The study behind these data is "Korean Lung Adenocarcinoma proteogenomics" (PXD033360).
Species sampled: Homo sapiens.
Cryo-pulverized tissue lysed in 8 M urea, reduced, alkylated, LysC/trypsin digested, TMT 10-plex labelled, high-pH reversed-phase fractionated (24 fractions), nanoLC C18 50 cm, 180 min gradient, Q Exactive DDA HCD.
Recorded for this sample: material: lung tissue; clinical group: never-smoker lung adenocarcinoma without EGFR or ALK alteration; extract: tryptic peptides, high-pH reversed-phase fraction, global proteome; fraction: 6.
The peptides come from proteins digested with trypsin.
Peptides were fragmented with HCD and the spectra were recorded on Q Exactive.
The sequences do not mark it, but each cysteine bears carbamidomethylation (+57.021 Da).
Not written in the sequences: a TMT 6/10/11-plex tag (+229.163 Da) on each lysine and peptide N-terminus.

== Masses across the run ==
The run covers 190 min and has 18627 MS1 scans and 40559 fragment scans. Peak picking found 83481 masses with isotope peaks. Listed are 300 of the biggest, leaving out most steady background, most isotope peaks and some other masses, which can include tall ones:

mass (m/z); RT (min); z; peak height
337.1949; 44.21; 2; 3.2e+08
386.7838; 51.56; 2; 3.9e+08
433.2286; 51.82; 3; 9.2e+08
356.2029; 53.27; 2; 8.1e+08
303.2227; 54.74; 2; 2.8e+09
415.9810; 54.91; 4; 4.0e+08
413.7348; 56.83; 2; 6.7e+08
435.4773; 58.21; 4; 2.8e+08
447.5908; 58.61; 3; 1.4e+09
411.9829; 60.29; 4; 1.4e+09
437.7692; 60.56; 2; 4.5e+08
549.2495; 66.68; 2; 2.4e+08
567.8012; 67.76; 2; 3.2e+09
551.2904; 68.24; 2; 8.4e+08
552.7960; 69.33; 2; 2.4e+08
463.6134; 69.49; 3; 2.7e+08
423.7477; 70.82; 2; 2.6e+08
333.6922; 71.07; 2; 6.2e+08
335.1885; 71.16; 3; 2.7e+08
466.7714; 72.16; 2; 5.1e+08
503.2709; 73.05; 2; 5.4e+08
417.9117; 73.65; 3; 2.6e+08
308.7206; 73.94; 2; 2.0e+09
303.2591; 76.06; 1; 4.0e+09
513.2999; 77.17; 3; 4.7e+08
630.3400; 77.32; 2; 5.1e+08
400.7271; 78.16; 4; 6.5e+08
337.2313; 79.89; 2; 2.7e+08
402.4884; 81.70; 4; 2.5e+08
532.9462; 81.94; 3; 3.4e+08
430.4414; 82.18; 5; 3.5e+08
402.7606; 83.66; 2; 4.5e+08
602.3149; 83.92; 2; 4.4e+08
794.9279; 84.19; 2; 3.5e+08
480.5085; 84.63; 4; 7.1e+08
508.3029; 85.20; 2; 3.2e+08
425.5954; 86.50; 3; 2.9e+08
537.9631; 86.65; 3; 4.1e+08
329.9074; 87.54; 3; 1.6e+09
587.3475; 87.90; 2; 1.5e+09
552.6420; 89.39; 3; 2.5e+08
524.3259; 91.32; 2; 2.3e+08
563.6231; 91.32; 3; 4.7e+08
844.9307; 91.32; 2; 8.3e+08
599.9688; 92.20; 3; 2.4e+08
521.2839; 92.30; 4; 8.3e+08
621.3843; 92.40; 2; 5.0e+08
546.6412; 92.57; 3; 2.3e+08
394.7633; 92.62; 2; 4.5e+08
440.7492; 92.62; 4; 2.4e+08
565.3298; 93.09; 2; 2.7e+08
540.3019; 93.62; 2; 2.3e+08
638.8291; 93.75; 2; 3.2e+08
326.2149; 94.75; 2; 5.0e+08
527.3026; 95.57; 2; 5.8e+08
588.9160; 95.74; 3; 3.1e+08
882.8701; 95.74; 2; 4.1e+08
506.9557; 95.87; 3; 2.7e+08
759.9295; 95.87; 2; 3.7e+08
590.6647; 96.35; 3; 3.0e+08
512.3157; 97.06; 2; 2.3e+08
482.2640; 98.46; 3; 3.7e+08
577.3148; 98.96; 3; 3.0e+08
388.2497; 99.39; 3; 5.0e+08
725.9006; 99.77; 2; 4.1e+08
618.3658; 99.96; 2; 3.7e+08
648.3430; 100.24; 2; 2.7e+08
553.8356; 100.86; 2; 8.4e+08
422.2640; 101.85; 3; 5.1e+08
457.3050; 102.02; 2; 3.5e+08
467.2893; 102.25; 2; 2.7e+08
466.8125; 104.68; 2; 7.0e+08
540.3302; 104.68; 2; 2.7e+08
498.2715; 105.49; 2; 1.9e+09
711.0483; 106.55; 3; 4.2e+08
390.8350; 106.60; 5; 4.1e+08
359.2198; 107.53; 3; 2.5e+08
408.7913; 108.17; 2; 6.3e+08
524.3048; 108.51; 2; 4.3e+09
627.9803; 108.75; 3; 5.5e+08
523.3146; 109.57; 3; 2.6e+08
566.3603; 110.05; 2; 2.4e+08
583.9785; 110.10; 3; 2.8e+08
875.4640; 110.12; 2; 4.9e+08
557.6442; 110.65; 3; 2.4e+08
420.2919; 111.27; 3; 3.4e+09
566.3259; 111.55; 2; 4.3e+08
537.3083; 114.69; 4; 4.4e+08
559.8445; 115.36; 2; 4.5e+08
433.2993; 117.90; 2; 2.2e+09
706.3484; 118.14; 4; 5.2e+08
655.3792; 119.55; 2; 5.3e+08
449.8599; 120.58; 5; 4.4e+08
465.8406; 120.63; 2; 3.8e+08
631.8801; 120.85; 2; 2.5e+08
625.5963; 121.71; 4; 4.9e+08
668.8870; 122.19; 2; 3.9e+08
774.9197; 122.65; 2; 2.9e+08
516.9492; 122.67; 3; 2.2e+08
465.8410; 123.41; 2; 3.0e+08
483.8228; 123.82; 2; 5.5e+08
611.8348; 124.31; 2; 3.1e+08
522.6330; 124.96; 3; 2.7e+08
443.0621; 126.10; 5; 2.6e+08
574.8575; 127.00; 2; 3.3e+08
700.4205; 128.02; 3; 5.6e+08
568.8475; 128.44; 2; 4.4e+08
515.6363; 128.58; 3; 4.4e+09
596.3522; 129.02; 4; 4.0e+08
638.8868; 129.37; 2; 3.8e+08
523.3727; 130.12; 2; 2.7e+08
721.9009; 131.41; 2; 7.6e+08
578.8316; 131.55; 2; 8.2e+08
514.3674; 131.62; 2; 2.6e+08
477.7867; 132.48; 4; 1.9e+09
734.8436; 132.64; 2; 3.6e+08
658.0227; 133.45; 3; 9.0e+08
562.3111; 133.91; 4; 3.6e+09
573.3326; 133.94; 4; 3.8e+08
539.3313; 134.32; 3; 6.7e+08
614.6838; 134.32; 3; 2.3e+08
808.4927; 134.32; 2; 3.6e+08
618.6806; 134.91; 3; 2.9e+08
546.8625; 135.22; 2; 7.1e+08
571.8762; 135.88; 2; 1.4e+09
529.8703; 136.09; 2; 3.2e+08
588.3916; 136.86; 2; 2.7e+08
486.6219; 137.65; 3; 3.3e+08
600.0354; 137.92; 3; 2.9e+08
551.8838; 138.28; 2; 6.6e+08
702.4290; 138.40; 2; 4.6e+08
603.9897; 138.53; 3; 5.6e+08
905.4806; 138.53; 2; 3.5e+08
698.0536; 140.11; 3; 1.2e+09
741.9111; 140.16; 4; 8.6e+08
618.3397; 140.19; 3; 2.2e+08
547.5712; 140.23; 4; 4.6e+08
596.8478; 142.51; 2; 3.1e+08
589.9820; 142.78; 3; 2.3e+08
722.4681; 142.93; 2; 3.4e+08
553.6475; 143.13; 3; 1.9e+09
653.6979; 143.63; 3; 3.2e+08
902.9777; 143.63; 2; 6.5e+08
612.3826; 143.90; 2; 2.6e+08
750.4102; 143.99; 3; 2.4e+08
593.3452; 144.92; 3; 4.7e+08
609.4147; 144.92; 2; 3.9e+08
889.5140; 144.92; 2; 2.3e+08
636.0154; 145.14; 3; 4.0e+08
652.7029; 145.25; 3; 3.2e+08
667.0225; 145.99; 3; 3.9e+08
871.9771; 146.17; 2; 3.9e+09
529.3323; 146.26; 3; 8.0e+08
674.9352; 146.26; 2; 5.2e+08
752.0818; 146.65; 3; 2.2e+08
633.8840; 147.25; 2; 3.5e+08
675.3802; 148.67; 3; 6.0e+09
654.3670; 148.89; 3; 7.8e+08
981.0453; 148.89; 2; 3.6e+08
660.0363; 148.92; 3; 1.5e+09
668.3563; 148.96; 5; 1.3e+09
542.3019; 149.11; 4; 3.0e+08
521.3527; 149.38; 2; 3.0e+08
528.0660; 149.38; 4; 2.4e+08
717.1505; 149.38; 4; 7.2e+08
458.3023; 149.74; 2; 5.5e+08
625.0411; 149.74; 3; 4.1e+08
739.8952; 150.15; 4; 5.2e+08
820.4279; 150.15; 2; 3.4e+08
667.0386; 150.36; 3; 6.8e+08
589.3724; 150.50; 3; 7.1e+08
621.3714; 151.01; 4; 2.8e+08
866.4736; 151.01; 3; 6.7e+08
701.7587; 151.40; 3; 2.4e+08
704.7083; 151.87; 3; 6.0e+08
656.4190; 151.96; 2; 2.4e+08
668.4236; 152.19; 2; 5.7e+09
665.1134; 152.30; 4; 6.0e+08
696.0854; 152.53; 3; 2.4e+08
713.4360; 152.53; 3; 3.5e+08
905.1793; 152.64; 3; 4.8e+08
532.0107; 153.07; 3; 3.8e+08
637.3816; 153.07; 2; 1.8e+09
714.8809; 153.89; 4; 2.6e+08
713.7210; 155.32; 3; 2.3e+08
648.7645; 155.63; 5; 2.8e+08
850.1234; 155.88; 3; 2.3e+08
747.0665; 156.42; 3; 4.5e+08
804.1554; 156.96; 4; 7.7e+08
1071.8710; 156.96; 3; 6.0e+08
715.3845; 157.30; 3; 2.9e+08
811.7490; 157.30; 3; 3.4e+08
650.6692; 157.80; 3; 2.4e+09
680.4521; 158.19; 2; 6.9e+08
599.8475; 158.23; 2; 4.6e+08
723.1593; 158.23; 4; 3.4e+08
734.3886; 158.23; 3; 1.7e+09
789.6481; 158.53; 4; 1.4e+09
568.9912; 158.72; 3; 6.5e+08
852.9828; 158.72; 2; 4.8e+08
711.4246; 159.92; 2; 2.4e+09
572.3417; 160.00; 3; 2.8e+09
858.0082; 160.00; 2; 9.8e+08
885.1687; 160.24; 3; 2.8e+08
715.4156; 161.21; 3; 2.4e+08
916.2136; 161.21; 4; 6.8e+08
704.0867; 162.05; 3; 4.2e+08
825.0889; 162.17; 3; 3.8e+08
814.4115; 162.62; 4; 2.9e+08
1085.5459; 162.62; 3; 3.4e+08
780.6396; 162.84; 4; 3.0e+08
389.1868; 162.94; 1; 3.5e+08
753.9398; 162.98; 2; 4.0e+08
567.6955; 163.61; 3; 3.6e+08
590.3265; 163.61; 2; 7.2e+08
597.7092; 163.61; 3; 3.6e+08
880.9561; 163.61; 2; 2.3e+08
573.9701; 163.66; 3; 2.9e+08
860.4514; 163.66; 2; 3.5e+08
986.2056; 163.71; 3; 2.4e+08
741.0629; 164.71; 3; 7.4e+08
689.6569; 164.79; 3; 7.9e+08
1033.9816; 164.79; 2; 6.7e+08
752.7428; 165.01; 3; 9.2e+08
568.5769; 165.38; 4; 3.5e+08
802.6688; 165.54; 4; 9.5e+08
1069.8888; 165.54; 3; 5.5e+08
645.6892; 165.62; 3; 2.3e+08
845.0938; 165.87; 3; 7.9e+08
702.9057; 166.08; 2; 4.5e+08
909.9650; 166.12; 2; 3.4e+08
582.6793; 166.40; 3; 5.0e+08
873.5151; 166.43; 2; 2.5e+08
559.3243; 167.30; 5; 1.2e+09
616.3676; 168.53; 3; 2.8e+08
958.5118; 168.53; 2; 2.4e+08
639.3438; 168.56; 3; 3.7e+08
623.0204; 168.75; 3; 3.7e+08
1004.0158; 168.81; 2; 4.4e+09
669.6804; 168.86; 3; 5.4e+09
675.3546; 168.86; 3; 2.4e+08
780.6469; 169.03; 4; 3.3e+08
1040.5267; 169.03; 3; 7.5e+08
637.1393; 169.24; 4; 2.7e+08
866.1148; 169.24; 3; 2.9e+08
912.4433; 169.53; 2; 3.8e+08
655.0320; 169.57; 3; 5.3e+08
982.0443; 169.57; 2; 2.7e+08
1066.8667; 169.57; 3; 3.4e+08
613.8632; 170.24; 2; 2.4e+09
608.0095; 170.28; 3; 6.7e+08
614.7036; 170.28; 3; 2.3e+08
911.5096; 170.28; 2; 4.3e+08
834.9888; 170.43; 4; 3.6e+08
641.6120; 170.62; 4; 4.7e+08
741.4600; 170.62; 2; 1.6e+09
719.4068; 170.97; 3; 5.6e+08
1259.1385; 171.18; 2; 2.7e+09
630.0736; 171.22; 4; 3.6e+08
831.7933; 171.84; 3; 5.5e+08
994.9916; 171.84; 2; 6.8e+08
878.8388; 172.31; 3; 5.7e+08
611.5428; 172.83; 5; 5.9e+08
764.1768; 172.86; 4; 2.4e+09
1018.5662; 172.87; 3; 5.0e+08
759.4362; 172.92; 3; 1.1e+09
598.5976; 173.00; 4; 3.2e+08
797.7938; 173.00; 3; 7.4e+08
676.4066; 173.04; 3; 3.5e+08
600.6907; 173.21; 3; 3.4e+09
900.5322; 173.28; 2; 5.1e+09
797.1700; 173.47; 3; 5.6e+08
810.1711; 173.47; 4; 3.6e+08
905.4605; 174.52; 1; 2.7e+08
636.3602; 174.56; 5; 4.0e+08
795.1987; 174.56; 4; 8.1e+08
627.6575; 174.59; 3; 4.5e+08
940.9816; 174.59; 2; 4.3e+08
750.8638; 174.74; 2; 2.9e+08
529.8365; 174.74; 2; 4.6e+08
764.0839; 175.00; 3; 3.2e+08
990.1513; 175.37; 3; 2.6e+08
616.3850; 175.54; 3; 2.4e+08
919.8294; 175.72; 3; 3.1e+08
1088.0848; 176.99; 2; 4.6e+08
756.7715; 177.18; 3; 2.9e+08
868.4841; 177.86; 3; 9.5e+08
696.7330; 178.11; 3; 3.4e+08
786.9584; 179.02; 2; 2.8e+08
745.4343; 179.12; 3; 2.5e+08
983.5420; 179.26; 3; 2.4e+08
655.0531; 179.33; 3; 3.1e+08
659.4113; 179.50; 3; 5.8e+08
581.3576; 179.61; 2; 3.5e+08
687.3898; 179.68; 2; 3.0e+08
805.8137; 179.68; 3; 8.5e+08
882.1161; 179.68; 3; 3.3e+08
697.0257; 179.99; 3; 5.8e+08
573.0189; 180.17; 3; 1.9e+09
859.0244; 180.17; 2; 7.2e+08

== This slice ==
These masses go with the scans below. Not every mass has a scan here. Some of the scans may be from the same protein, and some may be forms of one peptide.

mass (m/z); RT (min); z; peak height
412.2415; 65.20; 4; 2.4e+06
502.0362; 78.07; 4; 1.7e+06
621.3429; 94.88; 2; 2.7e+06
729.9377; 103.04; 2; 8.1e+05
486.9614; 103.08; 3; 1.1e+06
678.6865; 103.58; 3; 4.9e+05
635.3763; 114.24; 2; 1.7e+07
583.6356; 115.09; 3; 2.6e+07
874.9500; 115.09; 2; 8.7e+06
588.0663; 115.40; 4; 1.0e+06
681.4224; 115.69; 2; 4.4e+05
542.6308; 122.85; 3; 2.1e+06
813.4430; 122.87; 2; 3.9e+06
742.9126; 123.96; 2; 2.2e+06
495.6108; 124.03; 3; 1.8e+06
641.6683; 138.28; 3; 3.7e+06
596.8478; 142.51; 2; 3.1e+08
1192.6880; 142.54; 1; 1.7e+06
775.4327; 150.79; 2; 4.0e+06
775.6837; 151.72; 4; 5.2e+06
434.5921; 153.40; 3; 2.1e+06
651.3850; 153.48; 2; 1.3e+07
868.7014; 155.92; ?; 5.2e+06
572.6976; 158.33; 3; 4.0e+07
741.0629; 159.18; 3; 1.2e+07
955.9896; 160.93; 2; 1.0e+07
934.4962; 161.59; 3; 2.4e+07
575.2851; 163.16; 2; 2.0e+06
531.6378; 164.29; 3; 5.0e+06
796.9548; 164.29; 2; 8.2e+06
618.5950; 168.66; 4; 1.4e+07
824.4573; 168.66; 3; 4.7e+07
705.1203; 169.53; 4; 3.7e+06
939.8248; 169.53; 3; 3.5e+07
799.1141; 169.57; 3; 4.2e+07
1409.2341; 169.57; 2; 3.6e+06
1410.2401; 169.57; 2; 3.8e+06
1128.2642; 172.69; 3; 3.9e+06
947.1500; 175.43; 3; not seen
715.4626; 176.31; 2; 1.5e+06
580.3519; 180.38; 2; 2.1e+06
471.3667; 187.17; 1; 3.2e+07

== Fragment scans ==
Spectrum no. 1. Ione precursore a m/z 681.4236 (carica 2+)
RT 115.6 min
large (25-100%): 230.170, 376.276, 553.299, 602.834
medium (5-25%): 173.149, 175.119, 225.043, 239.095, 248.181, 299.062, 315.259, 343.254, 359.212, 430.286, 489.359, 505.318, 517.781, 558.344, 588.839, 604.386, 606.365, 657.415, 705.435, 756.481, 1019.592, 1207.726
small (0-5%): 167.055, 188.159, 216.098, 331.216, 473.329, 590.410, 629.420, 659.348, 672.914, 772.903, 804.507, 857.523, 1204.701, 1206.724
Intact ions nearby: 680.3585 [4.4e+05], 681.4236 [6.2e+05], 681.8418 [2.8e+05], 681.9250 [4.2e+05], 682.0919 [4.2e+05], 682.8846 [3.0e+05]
Putative IDs:
1) ISQVVTEK, 99%
From: Protein transport protein Sec31A (SEC31A, O94979)
Peaks accounted for:
y1 376.28
y2 505.32
y3 606.37
y4 705.44
y5 804.51
y7 1019.59
b1 343.25
b2 430.29
b3 558.34
b4 657.42
b5 756.48
b6 857.52
a1 315.26
a4 629.42
p-NH3++ 672.91
intact tag 230.17

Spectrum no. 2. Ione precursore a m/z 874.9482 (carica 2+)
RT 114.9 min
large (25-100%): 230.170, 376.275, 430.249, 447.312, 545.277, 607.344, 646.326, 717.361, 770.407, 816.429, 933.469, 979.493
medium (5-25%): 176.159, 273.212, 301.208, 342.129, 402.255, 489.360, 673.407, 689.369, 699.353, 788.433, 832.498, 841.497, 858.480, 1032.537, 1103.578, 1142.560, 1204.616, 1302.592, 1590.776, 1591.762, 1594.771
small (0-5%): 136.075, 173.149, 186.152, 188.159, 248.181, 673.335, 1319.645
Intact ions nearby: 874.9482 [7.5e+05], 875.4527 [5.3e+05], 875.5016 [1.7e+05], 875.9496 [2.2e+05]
Putative IDs:
1) AEDTAVYYCAK, 99%
From: Immunoglobulin heavy variable 3-30-5 (IGHV3-30-5, P0DP03) (or a close relative)
Peaks accounted for:
y1 376.28
y2 447.31
y3 607.34
y4 770.41
y5 933.47
y6 1032.54
y7 1103.58
y8 1204.62
y9 1319.65
b1 301.21
b2 430.25
b3 545.28
b4 646.33
b5 717.36
b6 816.43
b7 979.49
b8 1142.56
b9 1302.59
b5-H2O 699.35
a1 273.21
a2 402.26
a5 689.37
a6 788.43
immonium Y 136.08
intact tag 230.17

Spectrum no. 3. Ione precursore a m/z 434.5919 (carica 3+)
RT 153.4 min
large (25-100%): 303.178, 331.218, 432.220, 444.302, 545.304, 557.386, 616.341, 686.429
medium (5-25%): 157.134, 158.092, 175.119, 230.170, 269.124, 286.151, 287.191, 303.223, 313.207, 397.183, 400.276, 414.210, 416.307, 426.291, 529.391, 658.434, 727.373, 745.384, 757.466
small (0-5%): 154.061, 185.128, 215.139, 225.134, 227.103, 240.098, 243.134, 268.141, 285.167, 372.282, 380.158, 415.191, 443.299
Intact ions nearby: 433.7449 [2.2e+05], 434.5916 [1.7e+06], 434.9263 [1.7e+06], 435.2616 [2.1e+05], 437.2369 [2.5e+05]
Putative IDs:
1) TLLEALEQR, 99%
From: Coiled-coil and C2 domain-containing protein 1A (CC2D1A, Q6P1N0)
Peaks accounted for:
y1 175.12
y2 303.18
y3 432.22
y4 545.30
y5 616.34
y6 745.38
b1 331.22
b2 444.30
b3 557.39
b4 686.43
b5 757.47
y1-NH3 158.09
y2-H2O 285.17
y2-NH3 286.15
y3-H2O 414.21
y3-NH3 415.19
y6-H2O 727.37
b2-H2O 426.29
a1 303.22
a2 416.31
a3 529.39
a4 658.43
AL-CO internal 157.13
AL internal 185.13
LE-CO internal 215.14
LE internal 243.13
intact tag 230.17

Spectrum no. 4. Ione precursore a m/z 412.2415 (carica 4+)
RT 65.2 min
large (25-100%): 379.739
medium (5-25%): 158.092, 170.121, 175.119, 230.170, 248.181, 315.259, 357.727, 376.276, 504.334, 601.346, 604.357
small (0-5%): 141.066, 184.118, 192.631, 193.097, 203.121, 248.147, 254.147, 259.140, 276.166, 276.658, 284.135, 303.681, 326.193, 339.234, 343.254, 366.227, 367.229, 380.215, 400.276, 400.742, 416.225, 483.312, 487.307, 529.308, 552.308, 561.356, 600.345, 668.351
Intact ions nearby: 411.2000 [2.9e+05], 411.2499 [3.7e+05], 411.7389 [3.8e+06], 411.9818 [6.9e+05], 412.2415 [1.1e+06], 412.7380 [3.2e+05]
Putative IDs: no reliable match

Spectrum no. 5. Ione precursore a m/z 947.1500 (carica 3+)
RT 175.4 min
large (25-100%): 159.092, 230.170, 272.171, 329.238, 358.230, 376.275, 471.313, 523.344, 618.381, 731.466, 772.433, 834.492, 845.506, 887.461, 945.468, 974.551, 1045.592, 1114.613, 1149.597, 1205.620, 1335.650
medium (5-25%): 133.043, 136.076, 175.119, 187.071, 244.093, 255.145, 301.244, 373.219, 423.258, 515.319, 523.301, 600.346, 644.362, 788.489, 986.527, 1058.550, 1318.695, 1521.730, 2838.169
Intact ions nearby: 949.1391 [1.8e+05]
Putative IDs:
1) QLFIGGEACLWGEYVDATNLTPR, 99%
From: Beta-hexosaminidase subunit beta (HEXB, P07686)
Peaks accounted for:
y1 175.12
y2 272.17
y3 373.22
y5 600.35
y7 772.43
y8 887.46
y9 986.53
y10 1149.60
y12 1335.65
y13 1521.73
b1 358.23
b2 471.31
b3 618.38
b4 731.47
b5 788.49
b6 845.51
b7 974.55
b8 1045.59
b9 1205.62
b10 1318.70
y2-NH3 255.15
GE internal 187.07
GGE internal 244.09
immonium C(cam) 133.04
immonium Y 136.08
immonium W 159.09
intact tag 230.17

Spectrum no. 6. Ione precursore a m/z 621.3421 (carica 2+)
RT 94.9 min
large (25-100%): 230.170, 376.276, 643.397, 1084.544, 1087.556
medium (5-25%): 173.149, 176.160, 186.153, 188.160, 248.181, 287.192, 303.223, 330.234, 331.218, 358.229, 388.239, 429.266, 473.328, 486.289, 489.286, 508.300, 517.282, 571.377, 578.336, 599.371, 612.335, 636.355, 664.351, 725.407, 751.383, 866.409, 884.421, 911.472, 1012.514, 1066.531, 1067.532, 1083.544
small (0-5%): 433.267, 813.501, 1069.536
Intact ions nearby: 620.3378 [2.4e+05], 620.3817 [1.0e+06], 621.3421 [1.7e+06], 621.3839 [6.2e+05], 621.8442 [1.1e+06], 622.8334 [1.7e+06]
Putative IDs:
1) TGEFSDK, 99%
From: Tripartite motif-containing protein 26 (TRIM26, Q12899)
Peaks accounted for:
y1 376.28
y3 578.34
y4 725.41
y6 911.47
b1 331.22
b2 388.24
b3 517.28
b4 664.35
b5 751.38
b6 866.41
a1 303.22
a3 489.29
a4 636.36
p-H2O++ 612.34
intact tag 230.17

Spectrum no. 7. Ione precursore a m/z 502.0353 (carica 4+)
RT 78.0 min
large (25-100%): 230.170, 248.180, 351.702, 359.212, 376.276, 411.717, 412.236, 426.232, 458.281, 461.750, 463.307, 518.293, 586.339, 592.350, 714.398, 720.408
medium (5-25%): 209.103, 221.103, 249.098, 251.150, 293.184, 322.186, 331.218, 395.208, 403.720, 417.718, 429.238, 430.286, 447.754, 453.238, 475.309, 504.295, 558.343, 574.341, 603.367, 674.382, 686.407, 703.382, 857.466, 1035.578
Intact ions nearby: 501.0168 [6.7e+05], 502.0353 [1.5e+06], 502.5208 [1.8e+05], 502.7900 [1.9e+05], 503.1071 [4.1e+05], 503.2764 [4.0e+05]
Putative IDs:
1) EVQQHALIHQESK, 99%
From: Zinc finger X-chromosomal protein (ZFX, P17010)
Peaks accounted for:
y1 376.28
y2 463.31
y3 592.35
y4 720.41
y5 857.47
y5++ 429.24
b1 359.21
b2 458.28
b3 586.34
b4 714.40
b5++ 426.23
b6++ 461.75
b7 1035.58
b7++ 518.29
y3-H2O 574.34
y4-NH3 703.38
y4-H2O++ 351.70
b5-NH3++ 417.72
b6-NH3++ 453.24
a1 331.22
a2 430.29
a3 558.34
a4 686.41
HA internal 209.10
IH internal 251.15
HAL internal 322.19
intact tag 230.17

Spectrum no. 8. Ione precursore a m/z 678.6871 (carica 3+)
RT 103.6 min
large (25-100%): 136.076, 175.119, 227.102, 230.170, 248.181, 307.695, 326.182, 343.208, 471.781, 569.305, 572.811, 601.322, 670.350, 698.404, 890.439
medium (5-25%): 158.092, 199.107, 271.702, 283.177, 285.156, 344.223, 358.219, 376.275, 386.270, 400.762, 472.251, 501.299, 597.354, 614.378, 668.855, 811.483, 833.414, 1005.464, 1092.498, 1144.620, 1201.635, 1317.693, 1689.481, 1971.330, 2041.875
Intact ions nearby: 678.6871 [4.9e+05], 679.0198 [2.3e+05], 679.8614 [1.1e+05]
Putative IDs:
1) RIDTLNSDGYTPEPAR, 99%
From: Tyrosine-protein kinase ZAP-70 (ZAP70, P43403)
Peaks accounted for:
y1 175.12
y3 343.21
y4 472.25
y5 569.31
y5++ 285.16
y6 670.35
y7 833.41
y8 890.44
y9 1005.46
y10 1092.50
b1 386.27
b3 614.38
b3++ 307.70
b4++ 358.22
b6++ 471.78
b8 1144.62
b8++ 572.81
b9 1201.64
b9++ 601.32
y1-NH3 158.09
y3-NH3 326.18
b3-NH3 597.35
b4-NH3 698.40
b5-NH3 811.48
TP internal 199.11
PE internal 227.10
immonium Y 136.08
intact tag 230.17

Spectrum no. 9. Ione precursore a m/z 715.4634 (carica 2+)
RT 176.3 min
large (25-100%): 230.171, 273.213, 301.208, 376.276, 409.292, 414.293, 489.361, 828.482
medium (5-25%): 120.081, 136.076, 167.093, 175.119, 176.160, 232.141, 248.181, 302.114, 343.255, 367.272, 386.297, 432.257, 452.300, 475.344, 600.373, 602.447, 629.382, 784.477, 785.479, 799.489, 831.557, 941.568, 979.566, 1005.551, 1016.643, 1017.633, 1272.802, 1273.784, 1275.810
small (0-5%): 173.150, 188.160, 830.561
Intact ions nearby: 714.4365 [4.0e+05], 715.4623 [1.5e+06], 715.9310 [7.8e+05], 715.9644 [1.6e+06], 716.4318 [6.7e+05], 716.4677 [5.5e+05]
Putative IDs:
1) AIWDLILK, 99%
From: ATP-binding cassette sub-family A member 2 (ABCA2, Q9BZC7)
Peaks accounted for:
y1 376.28
y2 489.36
y3 602.45
y5 830.56
y6 1016.64
b1 301.21
b2 414.29
b3 600.37
b5 828.48
b6 941.57
a1 273.21
a2 386.30
WD internal 302.11
intact tag 230.17

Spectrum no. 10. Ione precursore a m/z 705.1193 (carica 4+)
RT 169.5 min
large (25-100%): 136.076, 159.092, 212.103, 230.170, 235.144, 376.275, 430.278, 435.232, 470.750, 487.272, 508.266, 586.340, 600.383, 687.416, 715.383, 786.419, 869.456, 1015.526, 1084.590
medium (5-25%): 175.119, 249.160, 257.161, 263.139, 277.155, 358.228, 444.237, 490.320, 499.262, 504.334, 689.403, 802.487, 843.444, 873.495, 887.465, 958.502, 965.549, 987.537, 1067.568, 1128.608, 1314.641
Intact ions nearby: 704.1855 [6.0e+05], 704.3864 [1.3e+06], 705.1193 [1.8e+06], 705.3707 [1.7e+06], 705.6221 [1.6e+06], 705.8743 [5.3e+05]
Putative IDs:
1) QEVEATAGLLYVDDPNWSGIGVVR, 99%
From: Pyridoxal-dependent decarboxylase domain-containing protein 1 (PDXDC1, Q6P996)
Peaks accounted for:
y1 175.12
y4 430.28
y6 600.38
y7 687.42
y8 873.50
y9 987.54
y10 1084.59
y12 1314.64
b1 358.23
b2 487.27
b3 586.34
b4 715.38
b5 786.42
b6 887.47
b7 958.50
b8 1015.53
b9 1128.61
y2-NH3 257.16
y10-NH3 1067.57
b6-H2O 869.46
PN internal 212.10
YV-CO internal 235.14
LY-CO internal 249.16
YV internal 263.14
LY internal 277.16
immonium Y 136.08
immonium W 159.09
intact tag 230.17

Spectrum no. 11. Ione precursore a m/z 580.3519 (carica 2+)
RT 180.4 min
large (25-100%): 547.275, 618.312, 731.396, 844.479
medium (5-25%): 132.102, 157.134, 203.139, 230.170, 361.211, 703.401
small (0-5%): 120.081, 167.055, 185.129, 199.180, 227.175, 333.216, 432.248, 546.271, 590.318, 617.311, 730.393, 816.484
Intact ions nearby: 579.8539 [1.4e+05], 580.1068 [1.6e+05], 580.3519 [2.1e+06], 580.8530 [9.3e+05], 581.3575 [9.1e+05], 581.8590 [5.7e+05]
Putative IDs:
1) MADAIILAI, 99%
From: Protein transport protein Sec31A (SEC31A, O94979)
Peaks accounted for:
y1 132.10
y2 203.14
b1 361.21
b2 432.25
b3 547.28
b4 618.31
b5 731.40
b6 844.48
y2-H2O 185.13
a1 333.22
a4 590.32
a5 703.40
a6 816.48
II-CO internal 199.18
II internal 227.18
intact tag 230.17

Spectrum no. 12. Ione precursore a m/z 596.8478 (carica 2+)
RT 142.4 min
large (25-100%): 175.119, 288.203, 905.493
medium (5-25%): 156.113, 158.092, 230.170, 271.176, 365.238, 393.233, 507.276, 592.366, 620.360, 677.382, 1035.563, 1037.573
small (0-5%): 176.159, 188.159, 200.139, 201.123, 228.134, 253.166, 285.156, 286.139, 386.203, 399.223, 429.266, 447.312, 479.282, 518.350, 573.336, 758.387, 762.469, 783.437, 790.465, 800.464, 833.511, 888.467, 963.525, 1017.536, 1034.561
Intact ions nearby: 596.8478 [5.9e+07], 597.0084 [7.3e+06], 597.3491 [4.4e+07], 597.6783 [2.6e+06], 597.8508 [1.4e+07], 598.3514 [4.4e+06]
Putative IDs:
1) YNLGLDLR, 99%
From: Glutamate dehydrogenase 1, mitochondrial (GLUD1, P00367) (or a close relative)
Peaks accounted for:
y1 175.12
y2 288.20
y5 573.34
y7 800.46
b1 393.23
b2 507.28
b3 620.36
b4 677.38
b5 790.47
b6 905.49
y1-NH3 158.09
y2-NH3 271.18
y3-NH3 386.20
y7-NH3 783.44
b6-NH3 888.47
a1 365.24
a2 479.28
a3 592.37
a5 762.47
NL-CO internal 200.14
NL internal 228.13
NLG internal 285.16
GLD internal 286.14
LGLD internal 399.22
intact tag 230.17

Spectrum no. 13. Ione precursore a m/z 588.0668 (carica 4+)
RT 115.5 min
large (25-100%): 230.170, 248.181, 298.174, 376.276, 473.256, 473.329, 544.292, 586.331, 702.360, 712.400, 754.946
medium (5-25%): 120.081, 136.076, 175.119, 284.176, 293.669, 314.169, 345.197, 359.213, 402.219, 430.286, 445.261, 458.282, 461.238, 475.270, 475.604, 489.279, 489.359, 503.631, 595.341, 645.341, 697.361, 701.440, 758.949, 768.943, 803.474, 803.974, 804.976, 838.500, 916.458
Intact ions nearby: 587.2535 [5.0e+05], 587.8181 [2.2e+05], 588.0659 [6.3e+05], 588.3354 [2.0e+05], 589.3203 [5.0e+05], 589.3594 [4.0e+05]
Putative IDs:
1) DGAATGVDAICIHHLDPK at M+1, 99%
From: Mucin-16 (MUC16, Q8WXI7)
Peaks accounted for:
y1 376.28
y2 473.33
y4 701.44
y5 838.50
b1 345.20
b2 402.22
b3 473.26
b4 544.29
b5 645.34
b6 702.36
b8 916.46
a3 445.26
intact tag 230.17

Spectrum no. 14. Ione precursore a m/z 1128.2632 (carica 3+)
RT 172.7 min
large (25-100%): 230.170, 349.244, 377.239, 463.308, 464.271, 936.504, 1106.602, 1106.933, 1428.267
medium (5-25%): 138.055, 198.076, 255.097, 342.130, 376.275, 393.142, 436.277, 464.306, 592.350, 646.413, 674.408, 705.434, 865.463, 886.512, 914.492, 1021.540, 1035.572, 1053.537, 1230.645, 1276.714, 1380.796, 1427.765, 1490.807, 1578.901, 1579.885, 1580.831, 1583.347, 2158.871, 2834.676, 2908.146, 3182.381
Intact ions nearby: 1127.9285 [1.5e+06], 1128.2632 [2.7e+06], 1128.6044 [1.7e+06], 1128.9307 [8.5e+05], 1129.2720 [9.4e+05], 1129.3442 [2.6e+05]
Putative IDs:
1) FSPLM[+15.9949]TAAVLGTRGEDVDQLVACIESK at M+1, 99%
From: Pyridoxal-dependent decarboxylase domain-containing protein 1 (PDXDC1, Q6P996)
Peaks accounted for:
y1 376.28
y2 463.31
y3 592.35
y4 705.43
y5 865.46
y6 936.50
y7 1035.57
y11 1490.81
y21++ 1230.65
b1 377.24
b2 464.27
b4 674.41
b10 1276.71
b18++ 1053.54
a1 349.24
a2 436.28
a4 646.41
p-CH4SO+++ 1106.60
intact tag 230.17
p-CH4SO+++ 13C 1106.93

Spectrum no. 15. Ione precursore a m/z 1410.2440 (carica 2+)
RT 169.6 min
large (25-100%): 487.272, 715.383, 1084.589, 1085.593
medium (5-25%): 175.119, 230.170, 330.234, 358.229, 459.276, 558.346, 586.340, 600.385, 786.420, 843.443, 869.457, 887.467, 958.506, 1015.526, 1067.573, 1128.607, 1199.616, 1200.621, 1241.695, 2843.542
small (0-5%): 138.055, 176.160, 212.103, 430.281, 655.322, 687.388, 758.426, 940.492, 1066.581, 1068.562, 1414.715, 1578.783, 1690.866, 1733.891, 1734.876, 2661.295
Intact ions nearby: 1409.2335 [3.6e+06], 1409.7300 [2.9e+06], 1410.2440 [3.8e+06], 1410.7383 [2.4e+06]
Putative IDs:
1) QEVEATAGLLYVDDPNWSGIGVVR at M+2, 99%
From: Pyridoxal-dependent decarboxylase domain-containing protein 1 (PDXDC1, Q6P996)
Peaks accounted for:
y1 175.12
y4 430.28
y6 600.39
y10 1084.59
y11 1199.62
b1 358.23
b2 487.27
b3 586.34
b4 715.38
b5 786.42
b6 887.47
b7 958.51
b8 1015.53
b9 1128.61
b10 1241.70
b14 1733.89
y10-H2O 1066.58
y10-NH3 1067.57
b6-H2O 869.46
b7-H2O 940.49
a1 330.23
a2 459.28
a3 558.35
a4 687.39
a5 758.43
PN internal 212.10
PNWSGI internal 655.32
intact tag 230.17
y10 13C 1085.59
y11 13C 1200.62

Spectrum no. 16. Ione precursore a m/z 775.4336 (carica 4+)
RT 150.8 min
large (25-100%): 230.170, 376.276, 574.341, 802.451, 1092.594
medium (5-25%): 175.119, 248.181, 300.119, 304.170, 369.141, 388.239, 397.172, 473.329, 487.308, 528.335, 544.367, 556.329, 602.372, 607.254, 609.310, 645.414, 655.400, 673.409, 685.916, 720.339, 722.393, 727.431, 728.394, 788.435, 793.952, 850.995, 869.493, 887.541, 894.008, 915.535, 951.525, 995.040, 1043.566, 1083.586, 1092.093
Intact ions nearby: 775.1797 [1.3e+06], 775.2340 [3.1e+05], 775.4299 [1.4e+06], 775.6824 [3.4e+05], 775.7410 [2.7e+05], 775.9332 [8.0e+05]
Putative IDs:
1) TGVSVEIPPSDSISETVILRGEPEK at M+1, 99%
From: Vigilin (HDLBP, Q00341)
Peaks accounted for:
y1 376.28
y3 602.37
y5 788.44
y10++ 685.92
y12++ 793.95
y14++ 894.01
y15++ 951.53
y16++ 995.04
y17++ 1043.57
y18++ 1092.09
y18+++ 728.39
b2 388.24
b3 487.31
b4 574.34
b5 673.41
b6 802.45
b7 915.54
y18-NH3++ 1083.59
b4-H2O 556.33
b5-H2O 655.40
a5 645.41
a7 887.54
PSD internal 300.12
PPSD internal 397.17
intact tag 230.17
y18++ 13C 1092.59

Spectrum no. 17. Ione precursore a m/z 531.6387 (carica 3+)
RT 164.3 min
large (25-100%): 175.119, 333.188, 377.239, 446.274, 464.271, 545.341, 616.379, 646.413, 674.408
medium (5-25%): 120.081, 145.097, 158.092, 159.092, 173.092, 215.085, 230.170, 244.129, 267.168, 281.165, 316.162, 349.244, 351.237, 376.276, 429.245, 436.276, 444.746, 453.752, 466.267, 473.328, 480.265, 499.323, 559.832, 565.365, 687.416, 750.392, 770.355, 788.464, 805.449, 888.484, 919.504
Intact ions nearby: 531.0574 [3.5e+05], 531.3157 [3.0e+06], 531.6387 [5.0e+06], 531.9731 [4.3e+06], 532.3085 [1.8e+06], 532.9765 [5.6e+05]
Putative IDs:
1) FSPLMTAAVLGTR, 99%
From: Pyridoxal-dependent decarboxylase domain-containing protein 1 (PDXDC1, Q6P996)
Peaks accounted for:
y1 175.12
y3 333.19
y4 446.27
y5 545.34
y6 616.38
y7 687.42
y8 788.46
y9 919.50
b1 377.24
b2 464.27
b4 674.41
b5 805.45
y1-NH3 158.09
y3-NH3 316.16
y4-NH3 429.25
b6-H2O 888.48
a1 349.24
a2 436.28
a4 646.41
TA-CO internal 145.10
TA internal 173.09
TAA internal 244.13
immonium F 120.08
intact tag 230.17

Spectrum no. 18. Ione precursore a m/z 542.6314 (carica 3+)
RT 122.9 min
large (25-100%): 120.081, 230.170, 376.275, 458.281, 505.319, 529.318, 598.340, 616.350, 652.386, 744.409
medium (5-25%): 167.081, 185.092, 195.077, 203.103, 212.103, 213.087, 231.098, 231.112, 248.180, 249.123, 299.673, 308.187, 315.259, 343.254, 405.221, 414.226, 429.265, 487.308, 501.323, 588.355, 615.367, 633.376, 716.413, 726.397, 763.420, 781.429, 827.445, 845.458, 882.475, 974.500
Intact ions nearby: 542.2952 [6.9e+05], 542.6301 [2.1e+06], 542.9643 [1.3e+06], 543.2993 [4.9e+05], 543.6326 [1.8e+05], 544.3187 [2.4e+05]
Putative IDs:
1) IDASQTEFEK, 99%
From: Protein transport protein Sec31A (SEC31A, O94979)
Peaks accounted for:
y1 376.28
y2 505.32
y3 652.39
y4 781.43
y5 882.48
b1 343.25
b2 458.28
b3 529.32
b4 616.35
b5 744.41
b6 845.46
b7 974.50
y2-H2O 487.31
y4-H2O 763.42
b4-H2O 598.34
b5-H2O 726.40
b6-H2O 827.45
a1 315.26
a3 501.32
a4 588.36
a5 716.41
TE-CO internal 203.10
TE-H2O internal 213.09
TE internal 231.10
immonium F 120.08
intact tag 230.17

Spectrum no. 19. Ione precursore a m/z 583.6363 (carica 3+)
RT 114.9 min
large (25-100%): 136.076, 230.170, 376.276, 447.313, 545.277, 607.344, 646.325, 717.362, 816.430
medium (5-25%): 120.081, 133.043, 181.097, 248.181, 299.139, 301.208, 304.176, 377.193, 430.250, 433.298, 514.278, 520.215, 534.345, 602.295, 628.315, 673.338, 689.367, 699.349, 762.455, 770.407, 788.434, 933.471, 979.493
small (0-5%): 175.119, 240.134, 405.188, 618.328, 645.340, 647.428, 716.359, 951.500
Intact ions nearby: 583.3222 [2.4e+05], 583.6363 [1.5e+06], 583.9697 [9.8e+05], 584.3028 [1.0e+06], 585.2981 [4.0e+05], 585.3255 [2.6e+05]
Same neutral mass as scan 2, at another charge and at about the same time. Recurring here: that scan's b5, b6, b7, y1, y2, y3, y4 and y5.
Putative IDs:
1) AEDTAVYYCAK, 99%
From: Immunoglobulin heavy variable 3-30-5 (IGHV3-30-5, P0DP03) (or a close relative)
Peaks accounted for:
y1 376.28
y2 447.31
y3 607.34
y3++ 304.18
y4 770.41
y5 933.47
b1 301.21
b2 430.25
b3 545.28
b4 646.33
b5 717.36
b6 816.43
b7 979.49
y4-NH3++ 377.19
b4-H2O 628.32
b5-H2O 699.35
a4 618.33
a5 689.37
a6 788.43
a7 951.50
immonium C(cam) 133.04
immonium Y 136.08
intact tag 230.17

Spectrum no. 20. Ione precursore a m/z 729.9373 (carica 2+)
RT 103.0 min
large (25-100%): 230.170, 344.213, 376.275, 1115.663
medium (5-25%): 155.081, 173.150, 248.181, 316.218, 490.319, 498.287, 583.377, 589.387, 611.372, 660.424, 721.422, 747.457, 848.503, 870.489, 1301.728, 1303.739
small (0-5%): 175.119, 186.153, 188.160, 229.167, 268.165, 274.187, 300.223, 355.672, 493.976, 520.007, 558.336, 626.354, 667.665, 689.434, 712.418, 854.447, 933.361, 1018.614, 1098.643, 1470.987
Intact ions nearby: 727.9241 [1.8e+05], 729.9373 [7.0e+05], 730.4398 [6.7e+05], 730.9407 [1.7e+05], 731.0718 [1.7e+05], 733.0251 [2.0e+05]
Putative IDs:
1) NPGITSAVNK, 99%
From: tRNA (guanine(37)-N(1))-methyltransferase (TRMT5, Q32P41)
Peaks accounted for:
y1 376.28
y2 490.32
y3 589.39
y4 660.42
y5 747.46
y6 848.50
y8 1018.61
y9 1115.66
y9++ 558.34
b1 344.21
b3 498.29
b4 611.37
b5 712.42
b7 870.49
y9-NH3 1098.64
a1 316.22
a4 583.38
p-NH3++ 721.42
PG internal 155.08
PGI internal 268.17
intact tag 230.17

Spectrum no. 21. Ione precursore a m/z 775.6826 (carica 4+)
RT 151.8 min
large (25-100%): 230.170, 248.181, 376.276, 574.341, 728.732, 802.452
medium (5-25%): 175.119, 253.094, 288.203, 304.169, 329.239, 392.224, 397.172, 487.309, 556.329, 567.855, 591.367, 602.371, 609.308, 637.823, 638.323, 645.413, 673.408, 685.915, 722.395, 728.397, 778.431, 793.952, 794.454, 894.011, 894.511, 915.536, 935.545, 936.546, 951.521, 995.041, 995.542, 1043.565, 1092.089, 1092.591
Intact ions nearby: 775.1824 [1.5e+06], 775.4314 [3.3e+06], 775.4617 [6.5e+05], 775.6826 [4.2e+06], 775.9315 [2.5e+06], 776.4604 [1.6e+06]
Putative IDs:
1) TGVSVEIPPSDSISETVILRGEPEK at M+2, 99%
From: Vigilin (HDLBP, Q00341)
Peaks accounted for:
y1 376.28
y3 602.37
y10++ 685.92
y12++ 793.95
y14++ 894.01
y15++ 951.52
y16++ 995.04
y17++ 1043.57
y18++ 1092.09
y18+++ 728.40
b3 487.31
b4 574.34
b5 673.41
b6 802.45
b7 915.54
b4-H2O 556.33
a5 645.41
PPSD internal 397.17
intact tag 230.17
y18+++ 13C 728.73
y12++ 13C 794.45
y14++ 13C 894.51
y16++ 13C 995.54
y18++ 13C 1092.59

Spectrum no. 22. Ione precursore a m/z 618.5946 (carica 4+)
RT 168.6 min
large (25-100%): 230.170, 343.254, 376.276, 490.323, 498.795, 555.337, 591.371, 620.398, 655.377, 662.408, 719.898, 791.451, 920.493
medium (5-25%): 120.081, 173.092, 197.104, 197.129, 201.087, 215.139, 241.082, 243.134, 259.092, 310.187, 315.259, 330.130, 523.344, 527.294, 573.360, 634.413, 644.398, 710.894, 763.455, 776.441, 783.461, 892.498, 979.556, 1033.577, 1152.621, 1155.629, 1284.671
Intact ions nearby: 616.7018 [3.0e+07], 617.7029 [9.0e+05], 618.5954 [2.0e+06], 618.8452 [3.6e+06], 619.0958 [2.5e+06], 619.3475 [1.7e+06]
Putative IDs:
1) IFTAEELEAEIGRYPFK, 99%
From: Heat shock 70 kDa protein 13 (HSPA13, P48723)
Peaks accounted for:
y1 376.28
y2 523.34
y3 620.40
y4 783.46
y6++ 498.80
y7++ 555.34
y9++ 655.38
y10++ 719.90
y11++ 776.44
b1 343.25
b2 490.32
b3 591.37
b4 662.41
b5 791.45
b6 920.49
b7 1033.58
y6-NH3 979.56
y10-H2O++ 710.89
b3-H2O 573.36
b4-H2O 644.40
a1 315.26
a4 634.41
a5 763.46
a6 892.50
TA internal 173.09
AE internal 201.09
EL-CO internal 215.14
EE-H2O internal 241.08
EL internal 243.13
EE internal 259.09
AEE internal 330.13
immonium F 120.08
intact tag 230.17

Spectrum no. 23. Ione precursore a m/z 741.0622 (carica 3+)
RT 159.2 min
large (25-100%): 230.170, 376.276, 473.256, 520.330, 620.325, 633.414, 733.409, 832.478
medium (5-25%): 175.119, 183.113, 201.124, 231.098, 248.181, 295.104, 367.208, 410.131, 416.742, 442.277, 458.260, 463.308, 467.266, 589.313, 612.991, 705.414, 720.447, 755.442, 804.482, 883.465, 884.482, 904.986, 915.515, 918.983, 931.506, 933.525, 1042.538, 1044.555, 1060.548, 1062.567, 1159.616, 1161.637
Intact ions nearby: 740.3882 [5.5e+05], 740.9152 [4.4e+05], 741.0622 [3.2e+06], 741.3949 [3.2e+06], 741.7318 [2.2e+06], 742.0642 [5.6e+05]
Putative IDs:
1) GADFLVTEVEN[-17.0265]GGSLGSK, 70%
From: Pyruvate kinase PKM (PKM, P14618), if the peptide is right
Peaks accounted for:
y1 376.28
y2 463.31
y3 520.33
y4 633.41
y5 720.45
y8 931.51
y9 1060.55
y10 1159.62
b3 473.26
b4 620.33
b5 733.41
b6 832.48
b7 933.53
b8 1062.57
b9 1161.64
y9-H2O 1042.54
b7-H2O 915.52
b8-H2O 1044.56
a5 705.41
a6 804.48
VT-H2O internal 183.11
VT internal 201.12
TE internal 231.10
intact tag 230.17

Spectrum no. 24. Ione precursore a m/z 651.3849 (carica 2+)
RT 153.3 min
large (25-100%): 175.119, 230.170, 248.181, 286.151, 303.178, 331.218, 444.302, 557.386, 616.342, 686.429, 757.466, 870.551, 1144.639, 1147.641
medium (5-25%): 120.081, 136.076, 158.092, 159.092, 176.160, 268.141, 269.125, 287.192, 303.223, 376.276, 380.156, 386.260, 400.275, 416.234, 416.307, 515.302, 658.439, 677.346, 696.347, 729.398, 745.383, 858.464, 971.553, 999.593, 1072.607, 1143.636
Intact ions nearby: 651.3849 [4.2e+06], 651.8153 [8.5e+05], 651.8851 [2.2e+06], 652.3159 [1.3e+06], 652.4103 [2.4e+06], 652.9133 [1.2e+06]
The same neutral mass as scan 3, in a different charge state and at about the same time. Shared peaks include scan 3's b2, b3, b4, b5, y1, y2, y5 and y6.
Putative IDs:
1) TLLEALEQR, 99%
From: Coiled-coil and C2 domain-containing protein 1A (CC2D1A, Q6P1N0)
Peaks accounted for:
y1 175.12
y2 303.18
y5 616.34
y6 745.38
y7 858.46
y8 971.55
b1 331.22
b2 444.30
b3 557.39
b4 686.43
b5 757.47
b6 870.55
b7 999.59
y1-NH3 158.09
y2-NH3 286.15
a1 303.22
a2 416.31
intact tag 230.17

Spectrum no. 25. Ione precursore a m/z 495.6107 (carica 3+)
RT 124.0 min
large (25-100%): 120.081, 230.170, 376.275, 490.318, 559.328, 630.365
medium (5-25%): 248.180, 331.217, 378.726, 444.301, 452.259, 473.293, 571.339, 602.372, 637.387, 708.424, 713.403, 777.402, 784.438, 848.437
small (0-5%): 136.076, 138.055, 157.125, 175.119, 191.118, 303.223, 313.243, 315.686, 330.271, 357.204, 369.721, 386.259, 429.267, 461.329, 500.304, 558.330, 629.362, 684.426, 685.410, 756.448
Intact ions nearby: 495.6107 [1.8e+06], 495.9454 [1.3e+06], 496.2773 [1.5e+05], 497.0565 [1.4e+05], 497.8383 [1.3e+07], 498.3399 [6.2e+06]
Putative IDs:
1) TLDAM[+15.9949]AFNK, 99%
From: Beta-hexosaminidase subunit beta (HEXB, P07686)
Peaks accounted for:
y1 376.28
y2 490.32
y3 637.39
y4 708.42
b1 331.22
b2 444.30
b3 559.33
b4 630.37
b5 777.40
b6 848.44
y2-NH3 473.29
b5-CH4SO 713.40
b6-CH4SO 784.44
a1 303.22
a4 602.37
immonium F 120.08
intact tag 230.17

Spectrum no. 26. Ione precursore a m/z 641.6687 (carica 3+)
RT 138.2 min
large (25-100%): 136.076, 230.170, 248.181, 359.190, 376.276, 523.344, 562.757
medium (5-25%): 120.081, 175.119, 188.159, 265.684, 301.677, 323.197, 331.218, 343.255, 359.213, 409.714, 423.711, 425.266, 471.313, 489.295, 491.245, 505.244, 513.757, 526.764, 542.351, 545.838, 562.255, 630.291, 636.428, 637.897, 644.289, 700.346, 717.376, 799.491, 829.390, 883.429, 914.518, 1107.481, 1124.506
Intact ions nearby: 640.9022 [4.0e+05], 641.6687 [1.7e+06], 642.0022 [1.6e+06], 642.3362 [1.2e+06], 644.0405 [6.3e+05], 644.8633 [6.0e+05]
Putative IDs:
1) TRDDEYDYLFK, 99%
From: Ras-related protein Rab-11B (RAB11B, Q15907) (or a close relative)
Peaks accounted for:
y1 376.28
y2 523.34
y3 636.43
y4 799.49
y5 914.52
b1 331.22
b3++ 301.68
b4 717.38
b4++ 359.19
b5++ 423.71
b6++ 505.24
b7 1124.51
b7++ 562.76
b8++ 644.29
b4-NH3 700.35
b5-NH3 829.39
b7-NH3 1107.48
immonium F 120.08
immonium Y 136.08
intact tag 230.17

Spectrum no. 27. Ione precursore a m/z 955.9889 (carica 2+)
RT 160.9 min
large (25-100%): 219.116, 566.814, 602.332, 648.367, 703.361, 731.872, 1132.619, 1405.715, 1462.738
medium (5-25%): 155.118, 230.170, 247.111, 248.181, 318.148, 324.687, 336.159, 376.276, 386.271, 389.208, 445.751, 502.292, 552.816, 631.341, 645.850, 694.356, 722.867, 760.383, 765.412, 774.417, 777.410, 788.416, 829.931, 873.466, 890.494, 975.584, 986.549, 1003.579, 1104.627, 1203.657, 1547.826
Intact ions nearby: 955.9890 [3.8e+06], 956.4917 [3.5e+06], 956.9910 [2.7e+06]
Putative IDs:
1) RFDEILEASDGIM[+15.9949]VA, 99%
From: Pyruvate kinase PKM (PKM, P14618)
Peaks accounted for:
y3 336.16
b1 386.27
b3 648.37
b4 777.41
b5 890.49
b6 1003.58
b7 1132.62
b7++ 566.81
b8 1203.66
b8++ 602.33
b9++ 645.85
b10 1405.72
b10++ 703.36
b11 1462.74
b11++ 731.87
b12++ 788.42
y3-H2O 318.15
b3-NH3 631.34
b4-NH3 760.38
b5-NH3 873.47
b6-NH3 986.55
b10-H2O++ 694.36
b11-H2O++ 722.87
a6 975.58
a7 1104.63
M[+15.9949]V-CO internal 219.12
M[+15.9949]V internal 247.11
intact tag 230.17

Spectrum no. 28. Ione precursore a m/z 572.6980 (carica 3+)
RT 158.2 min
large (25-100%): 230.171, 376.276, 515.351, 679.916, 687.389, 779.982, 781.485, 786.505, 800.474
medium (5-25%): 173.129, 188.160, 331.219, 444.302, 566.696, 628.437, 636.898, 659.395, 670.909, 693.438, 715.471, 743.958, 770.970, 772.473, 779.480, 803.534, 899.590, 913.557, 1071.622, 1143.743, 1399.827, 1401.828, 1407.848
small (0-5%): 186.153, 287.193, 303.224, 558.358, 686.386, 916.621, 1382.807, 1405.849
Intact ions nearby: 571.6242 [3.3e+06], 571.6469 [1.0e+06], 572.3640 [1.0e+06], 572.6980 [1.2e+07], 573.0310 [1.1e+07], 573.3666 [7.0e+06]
Putative IDs:
1) TLENLLASIRK, 99%
From: Coiled-coil and C2 domain-containing protein 1A (CC2D1A, Q6P1N0)
Peaks accounted for:
y1 376.28
y5 803.53
y6 916.62
y7++ 515.35
y8 1143.74
y9++ 636.90
y10++ 693.44
b1 331.22
b2 444.30
b4 687.39
b5 800.47
b6 913.56
b8 1071.62
b10++ 670.91
y3-NH3 628.44
y4-NH3 715.47
y5-NH3 786.51
y6-NH3 899.59
a1 303.22
a4 659.40
a5 772.47
p-H2O+++ 566.70
intact tag 230.17

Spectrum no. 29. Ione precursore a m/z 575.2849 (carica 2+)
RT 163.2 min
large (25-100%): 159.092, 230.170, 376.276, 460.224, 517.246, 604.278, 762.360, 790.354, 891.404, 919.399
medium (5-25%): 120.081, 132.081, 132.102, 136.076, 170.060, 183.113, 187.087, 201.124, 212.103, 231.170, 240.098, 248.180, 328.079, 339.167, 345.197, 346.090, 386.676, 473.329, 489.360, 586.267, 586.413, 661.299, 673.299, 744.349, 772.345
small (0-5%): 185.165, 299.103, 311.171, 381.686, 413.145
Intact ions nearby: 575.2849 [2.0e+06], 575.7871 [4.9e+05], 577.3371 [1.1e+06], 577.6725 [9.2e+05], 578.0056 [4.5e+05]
Putative IDs:
1) DDGSWEVI, 99%
From: Glutamate dehydrogenase 1, mitochondrial (GLUD1, P00367) (or a close relative)
Peaks accounted for:
y1 132.10
y2 231.17
b1 345.20
b2 460.22
b3 517.25
b4 604.28
b5 790.35
b6 919.40
b4-H2O 586.27
b5-H2O 772.35
a5 762.36
a6 891.40
immonium W 159.09
intact tag 230.17

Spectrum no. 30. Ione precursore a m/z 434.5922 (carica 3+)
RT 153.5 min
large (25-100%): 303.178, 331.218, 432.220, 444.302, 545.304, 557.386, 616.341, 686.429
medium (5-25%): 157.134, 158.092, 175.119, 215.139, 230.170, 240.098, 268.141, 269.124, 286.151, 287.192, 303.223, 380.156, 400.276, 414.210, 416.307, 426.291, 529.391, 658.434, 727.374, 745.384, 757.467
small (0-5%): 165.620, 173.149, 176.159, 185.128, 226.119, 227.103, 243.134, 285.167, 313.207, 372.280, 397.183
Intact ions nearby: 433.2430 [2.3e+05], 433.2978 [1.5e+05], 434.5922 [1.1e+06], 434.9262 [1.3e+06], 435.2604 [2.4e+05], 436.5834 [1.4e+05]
The same neutral mass as scan 24, at another charge and at about the same time. Recurring here: that scan's b2, b3, b4, b5, y1, y2, y5 and y6.
Putative IDs:
1) TLLEALEQR, 99%
From: Coiled-coil and C2 domain-containing protein 1A (CC2D1A, Q6P1N0)
Peaks accounted for:
y1 175.12
y2 303.18
y3 432.22
y4 545.30
y5 616.34
y6 745.38
b1 331.22
b2 444.30
b3 557.39
b4 686.43
b5 757.47
y1-NH3 158.09
y2-H2O 285.17
y2-NH3 286.15
y3-H2O 414.21
y6-H2O 727.37
b2-H2O 426.29
a1 303.22
a2 416.31
a3 529.39
a4 658.43
AL-CO internal 157.13
AL internal 185.13
LE-CO internal 215.14
LE internal 243.13
intact tag 230.17

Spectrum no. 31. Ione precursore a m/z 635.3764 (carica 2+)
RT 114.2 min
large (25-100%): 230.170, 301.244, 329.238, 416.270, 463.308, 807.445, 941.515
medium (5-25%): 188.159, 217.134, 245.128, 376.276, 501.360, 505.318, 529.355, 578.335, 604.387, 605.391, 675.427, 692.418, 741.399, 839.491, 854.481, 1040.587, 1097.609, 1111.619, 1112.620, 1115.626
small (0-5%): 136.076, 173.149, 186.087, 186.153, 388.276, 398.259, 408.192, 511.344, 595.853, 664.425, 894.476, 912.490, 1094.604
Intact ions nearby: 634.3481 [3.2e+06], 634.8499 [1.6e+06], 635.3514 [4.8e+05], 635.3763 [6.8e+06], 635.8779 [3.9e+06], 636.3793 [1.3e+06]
Putative IDs:
1) VSIYDSK, 99%
From: Double-stranded RNA-specific adenosine deaminase (ADAR, P55265)
Peaks accounted for:
y1 376.28
y2 463.31
y3 578.34
y4 741.40
y5 854.48
y6 941.52
b1 329.24
b2 416.27
b3 529.36
b4 692.42
b5 807.45
b6 894.48
b2-H2O 398.26
b3-H2O 511.34
a1 301.24
a2 388.28
a3 501.36
a4 664.43
immonium Y 136.08
intact tag 230.17

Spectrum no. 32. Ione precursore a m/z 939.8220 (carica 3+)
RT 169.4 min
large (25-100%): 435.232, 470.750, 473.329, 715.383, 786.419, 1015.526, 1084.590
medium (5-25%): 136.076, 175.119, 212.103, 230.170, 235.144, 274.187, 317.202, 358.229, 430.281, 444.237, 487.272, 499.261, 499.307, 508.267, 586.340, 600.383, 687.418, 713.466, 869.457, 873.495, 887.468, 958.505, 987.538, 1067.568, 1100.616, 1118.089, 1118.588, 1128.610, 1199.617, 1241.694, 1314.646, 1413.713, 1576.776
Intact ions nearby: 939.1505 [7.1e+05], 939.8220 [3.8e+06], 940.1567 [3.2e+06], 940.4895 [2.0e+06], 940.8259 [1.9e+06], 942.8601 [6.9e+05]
Same neutral mass as scan 10, at another charge and at about the same time. Shared peaks include that scan's y1, y4, y6, y7, y8, y9, y10 and y12.
Putative IDs:
1) QEVEATAGLLYVDDPNWSGIGVVR, 99%
From: Pyridoxal-dependent decarboxylase domain-containing protein 1 (PDXDC1, Q6P996)
Peaks accounted for:
y1 175.12
y2 274.19
y4 430.28
y6 600.38
y7 687.42
y8 873.50
y9 987.54
y10 1084.59
y11 1199.62
y12 1314.65
y13 1413.71
y14 1576.78
b1 358.23
b2 487.27
b3 586.34
b4 715.38
b5 786.42
b6 887.47
b7 958.51
b8 1015.53
b9 1128.61
b10 1241.69
y10-NH3 1067.57
b6-H2O 869.46
a9 1100.62
PN internal 212.10
immonium Y 136.08
intact tag 230.17

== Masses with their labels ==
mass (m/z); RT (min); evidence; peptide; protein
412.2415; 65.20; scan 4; unknown; -
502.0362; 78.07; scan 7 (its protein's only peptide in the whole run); EVQQHALIHQESK; ZFX (rests on one peptide)
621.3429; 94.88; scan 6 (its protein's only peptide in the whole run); TGEFSDK; TRIM26 (rests on one peptide)
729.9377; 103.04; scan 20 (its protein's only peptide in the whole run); NPGITSAVNK; TRMT5 (rests on one peptide)
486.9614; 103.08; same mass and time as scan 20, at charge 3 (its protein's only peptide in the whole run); NPGITSAVNK; TRMT5 (rests on one peptide)
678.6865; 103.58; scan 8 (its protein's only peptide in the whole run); RIDTLNSDGYTPEPAR; ZAP70 (rests on one peptide)
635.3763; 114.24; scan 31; VSIYDSK; ADAR
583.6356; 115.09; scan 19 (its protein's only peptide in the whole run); AEDTAVYYCAK; IGHV3-30-5 (or a close relative) (rests on one peptide)
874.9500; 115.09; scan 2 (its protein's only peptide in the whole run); AEDTAVYYCAK; IGHV3-30-5 (or a close relative) (rests on one peptide)
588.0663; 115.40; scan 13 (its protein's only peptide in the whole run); DGAATGVDAICIHHLDPK at M+1; MUC16 (rests on one peptide)
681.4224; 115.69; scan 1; ISQVVTEK; SEC31A
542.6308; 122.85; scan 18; IDASQTEFEK; SEC31A
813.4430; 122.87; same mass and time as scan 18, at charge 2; IDASQTEFEK; SEC31A
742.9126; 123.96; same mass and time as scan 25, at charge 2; TLDAM[+15.9949]AFNK; HEXB
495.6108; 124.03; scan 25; TLDAM[+15.9949]AFNK; HEXB
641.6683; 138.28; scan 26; TRDDEYDYLFK; RAB11B (or a close relative)
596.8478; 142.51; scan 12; YNLGLDLR; GLUD1 (or a close relative)
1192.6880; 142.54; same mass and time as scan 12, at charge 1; YNLGLDLR; GLUD1 (or a close relative)
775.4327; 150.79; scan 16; TGVSVEIPPSDSISETVILRGEPEK at M+1; HDLBP
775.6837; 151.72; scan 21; TGVSVEIPPSDSISETVILRGEPEK at M+2; HDLBP
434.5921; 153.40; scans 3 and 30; TLLEALEQR; CC2D1A
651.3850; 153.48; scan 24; TLLEALEQR; CC2D1A
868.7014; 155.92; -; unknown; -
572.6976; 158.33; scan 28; TLENLLASIRK; CC2D1A
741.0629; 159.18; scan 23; GADFLVTEVEN[-17.0265]GGSLGSK (uncertain); PKM, if the peptide is right
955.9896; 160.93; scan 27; RFDEILEASDGIM[+15.9949]VA; PKM
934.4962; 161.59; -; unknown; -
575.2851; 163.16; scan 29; DDGSWEVI; GLUD1 (or a close relative)
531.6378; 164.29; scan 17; FSPLMTAAVLGTR; PDXDC1
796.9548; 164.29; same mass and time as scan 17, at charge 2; FSPLMTAAVLGTR; PDXDC1
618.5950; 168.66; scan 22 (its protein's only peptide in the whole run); IFTAEELEAEIGRYPFK; HSPA13 (rests on one peptide)
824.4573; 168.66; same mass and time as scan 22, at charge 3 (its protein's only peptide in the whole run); IFTAEELEAEIGRYPFK; HSPA13 (rests on one peptide)
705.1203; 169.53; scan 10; QEVEATAGLLYVDDPNWSGIGVVR; PDXDC1
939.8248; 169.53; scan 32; QEVEATAGLLYVDDPNWSGIGVVR; PDXDC1
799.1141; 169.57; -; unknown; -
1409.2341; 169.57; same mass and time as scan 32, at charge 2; QEVEATAGLLYVDDPNWSGIGVVR; PDXDC1
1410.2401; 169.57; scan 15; QEVEATAGLLYVDDPNWSGIGVVR at M+2; PDXDC1
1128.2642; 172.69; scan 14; FSPLM[+15.9949]TAAVLGTRGEDVDQLVACIESK at M+1; PDXDC1
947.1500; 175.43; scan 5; QLFIGGEACLWGEYVDATNLTPR; HEXB
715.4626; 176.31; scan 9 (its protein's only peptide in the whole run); AIWDLILK; ABCA2 (rests on one peptide)
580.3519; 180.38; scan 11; MADAIILAI; SEC31A
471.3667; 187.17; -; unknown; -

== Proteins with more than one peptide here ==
- Scans 1, 11 and 18: 3 peptides of Protein transport protein Sec31A (SEC31A, O94979). These scans cover residues 429-436, 462-471 and 595-603 of its 1220 residues.
- Scans 3, 24, 28 and 30: 2 peptides of Coiled-coil and C2 domain-containing protein 1A (CC2D1A, Q6P1N0). These scans cover residues 172-182 and 347-355 of its 951 residues.
- Scans 5 and 25: 2 peptides of Beta-hexosaminidase subunit beta (HEXB, P07686). These scans cover residues 222-230 and 479-501 of its 556 residues.
- Scans 10, 14, 15, 17 and 32: 3 peptides of Pyridoxal-dependent decarboxylase domain-containing protein 1 (PDXDC1, Q6P996). These scans cover residues 459-485 and 501-524 of its 788 residues.
- Scans 12 and 29: 2 peptides of Glutamate dehydrogenase 1, mitochondrial (GLUD1, P00367). These scans cover residues 125-132 and 528-535 of its 558 residues. Each could also come from a close relative.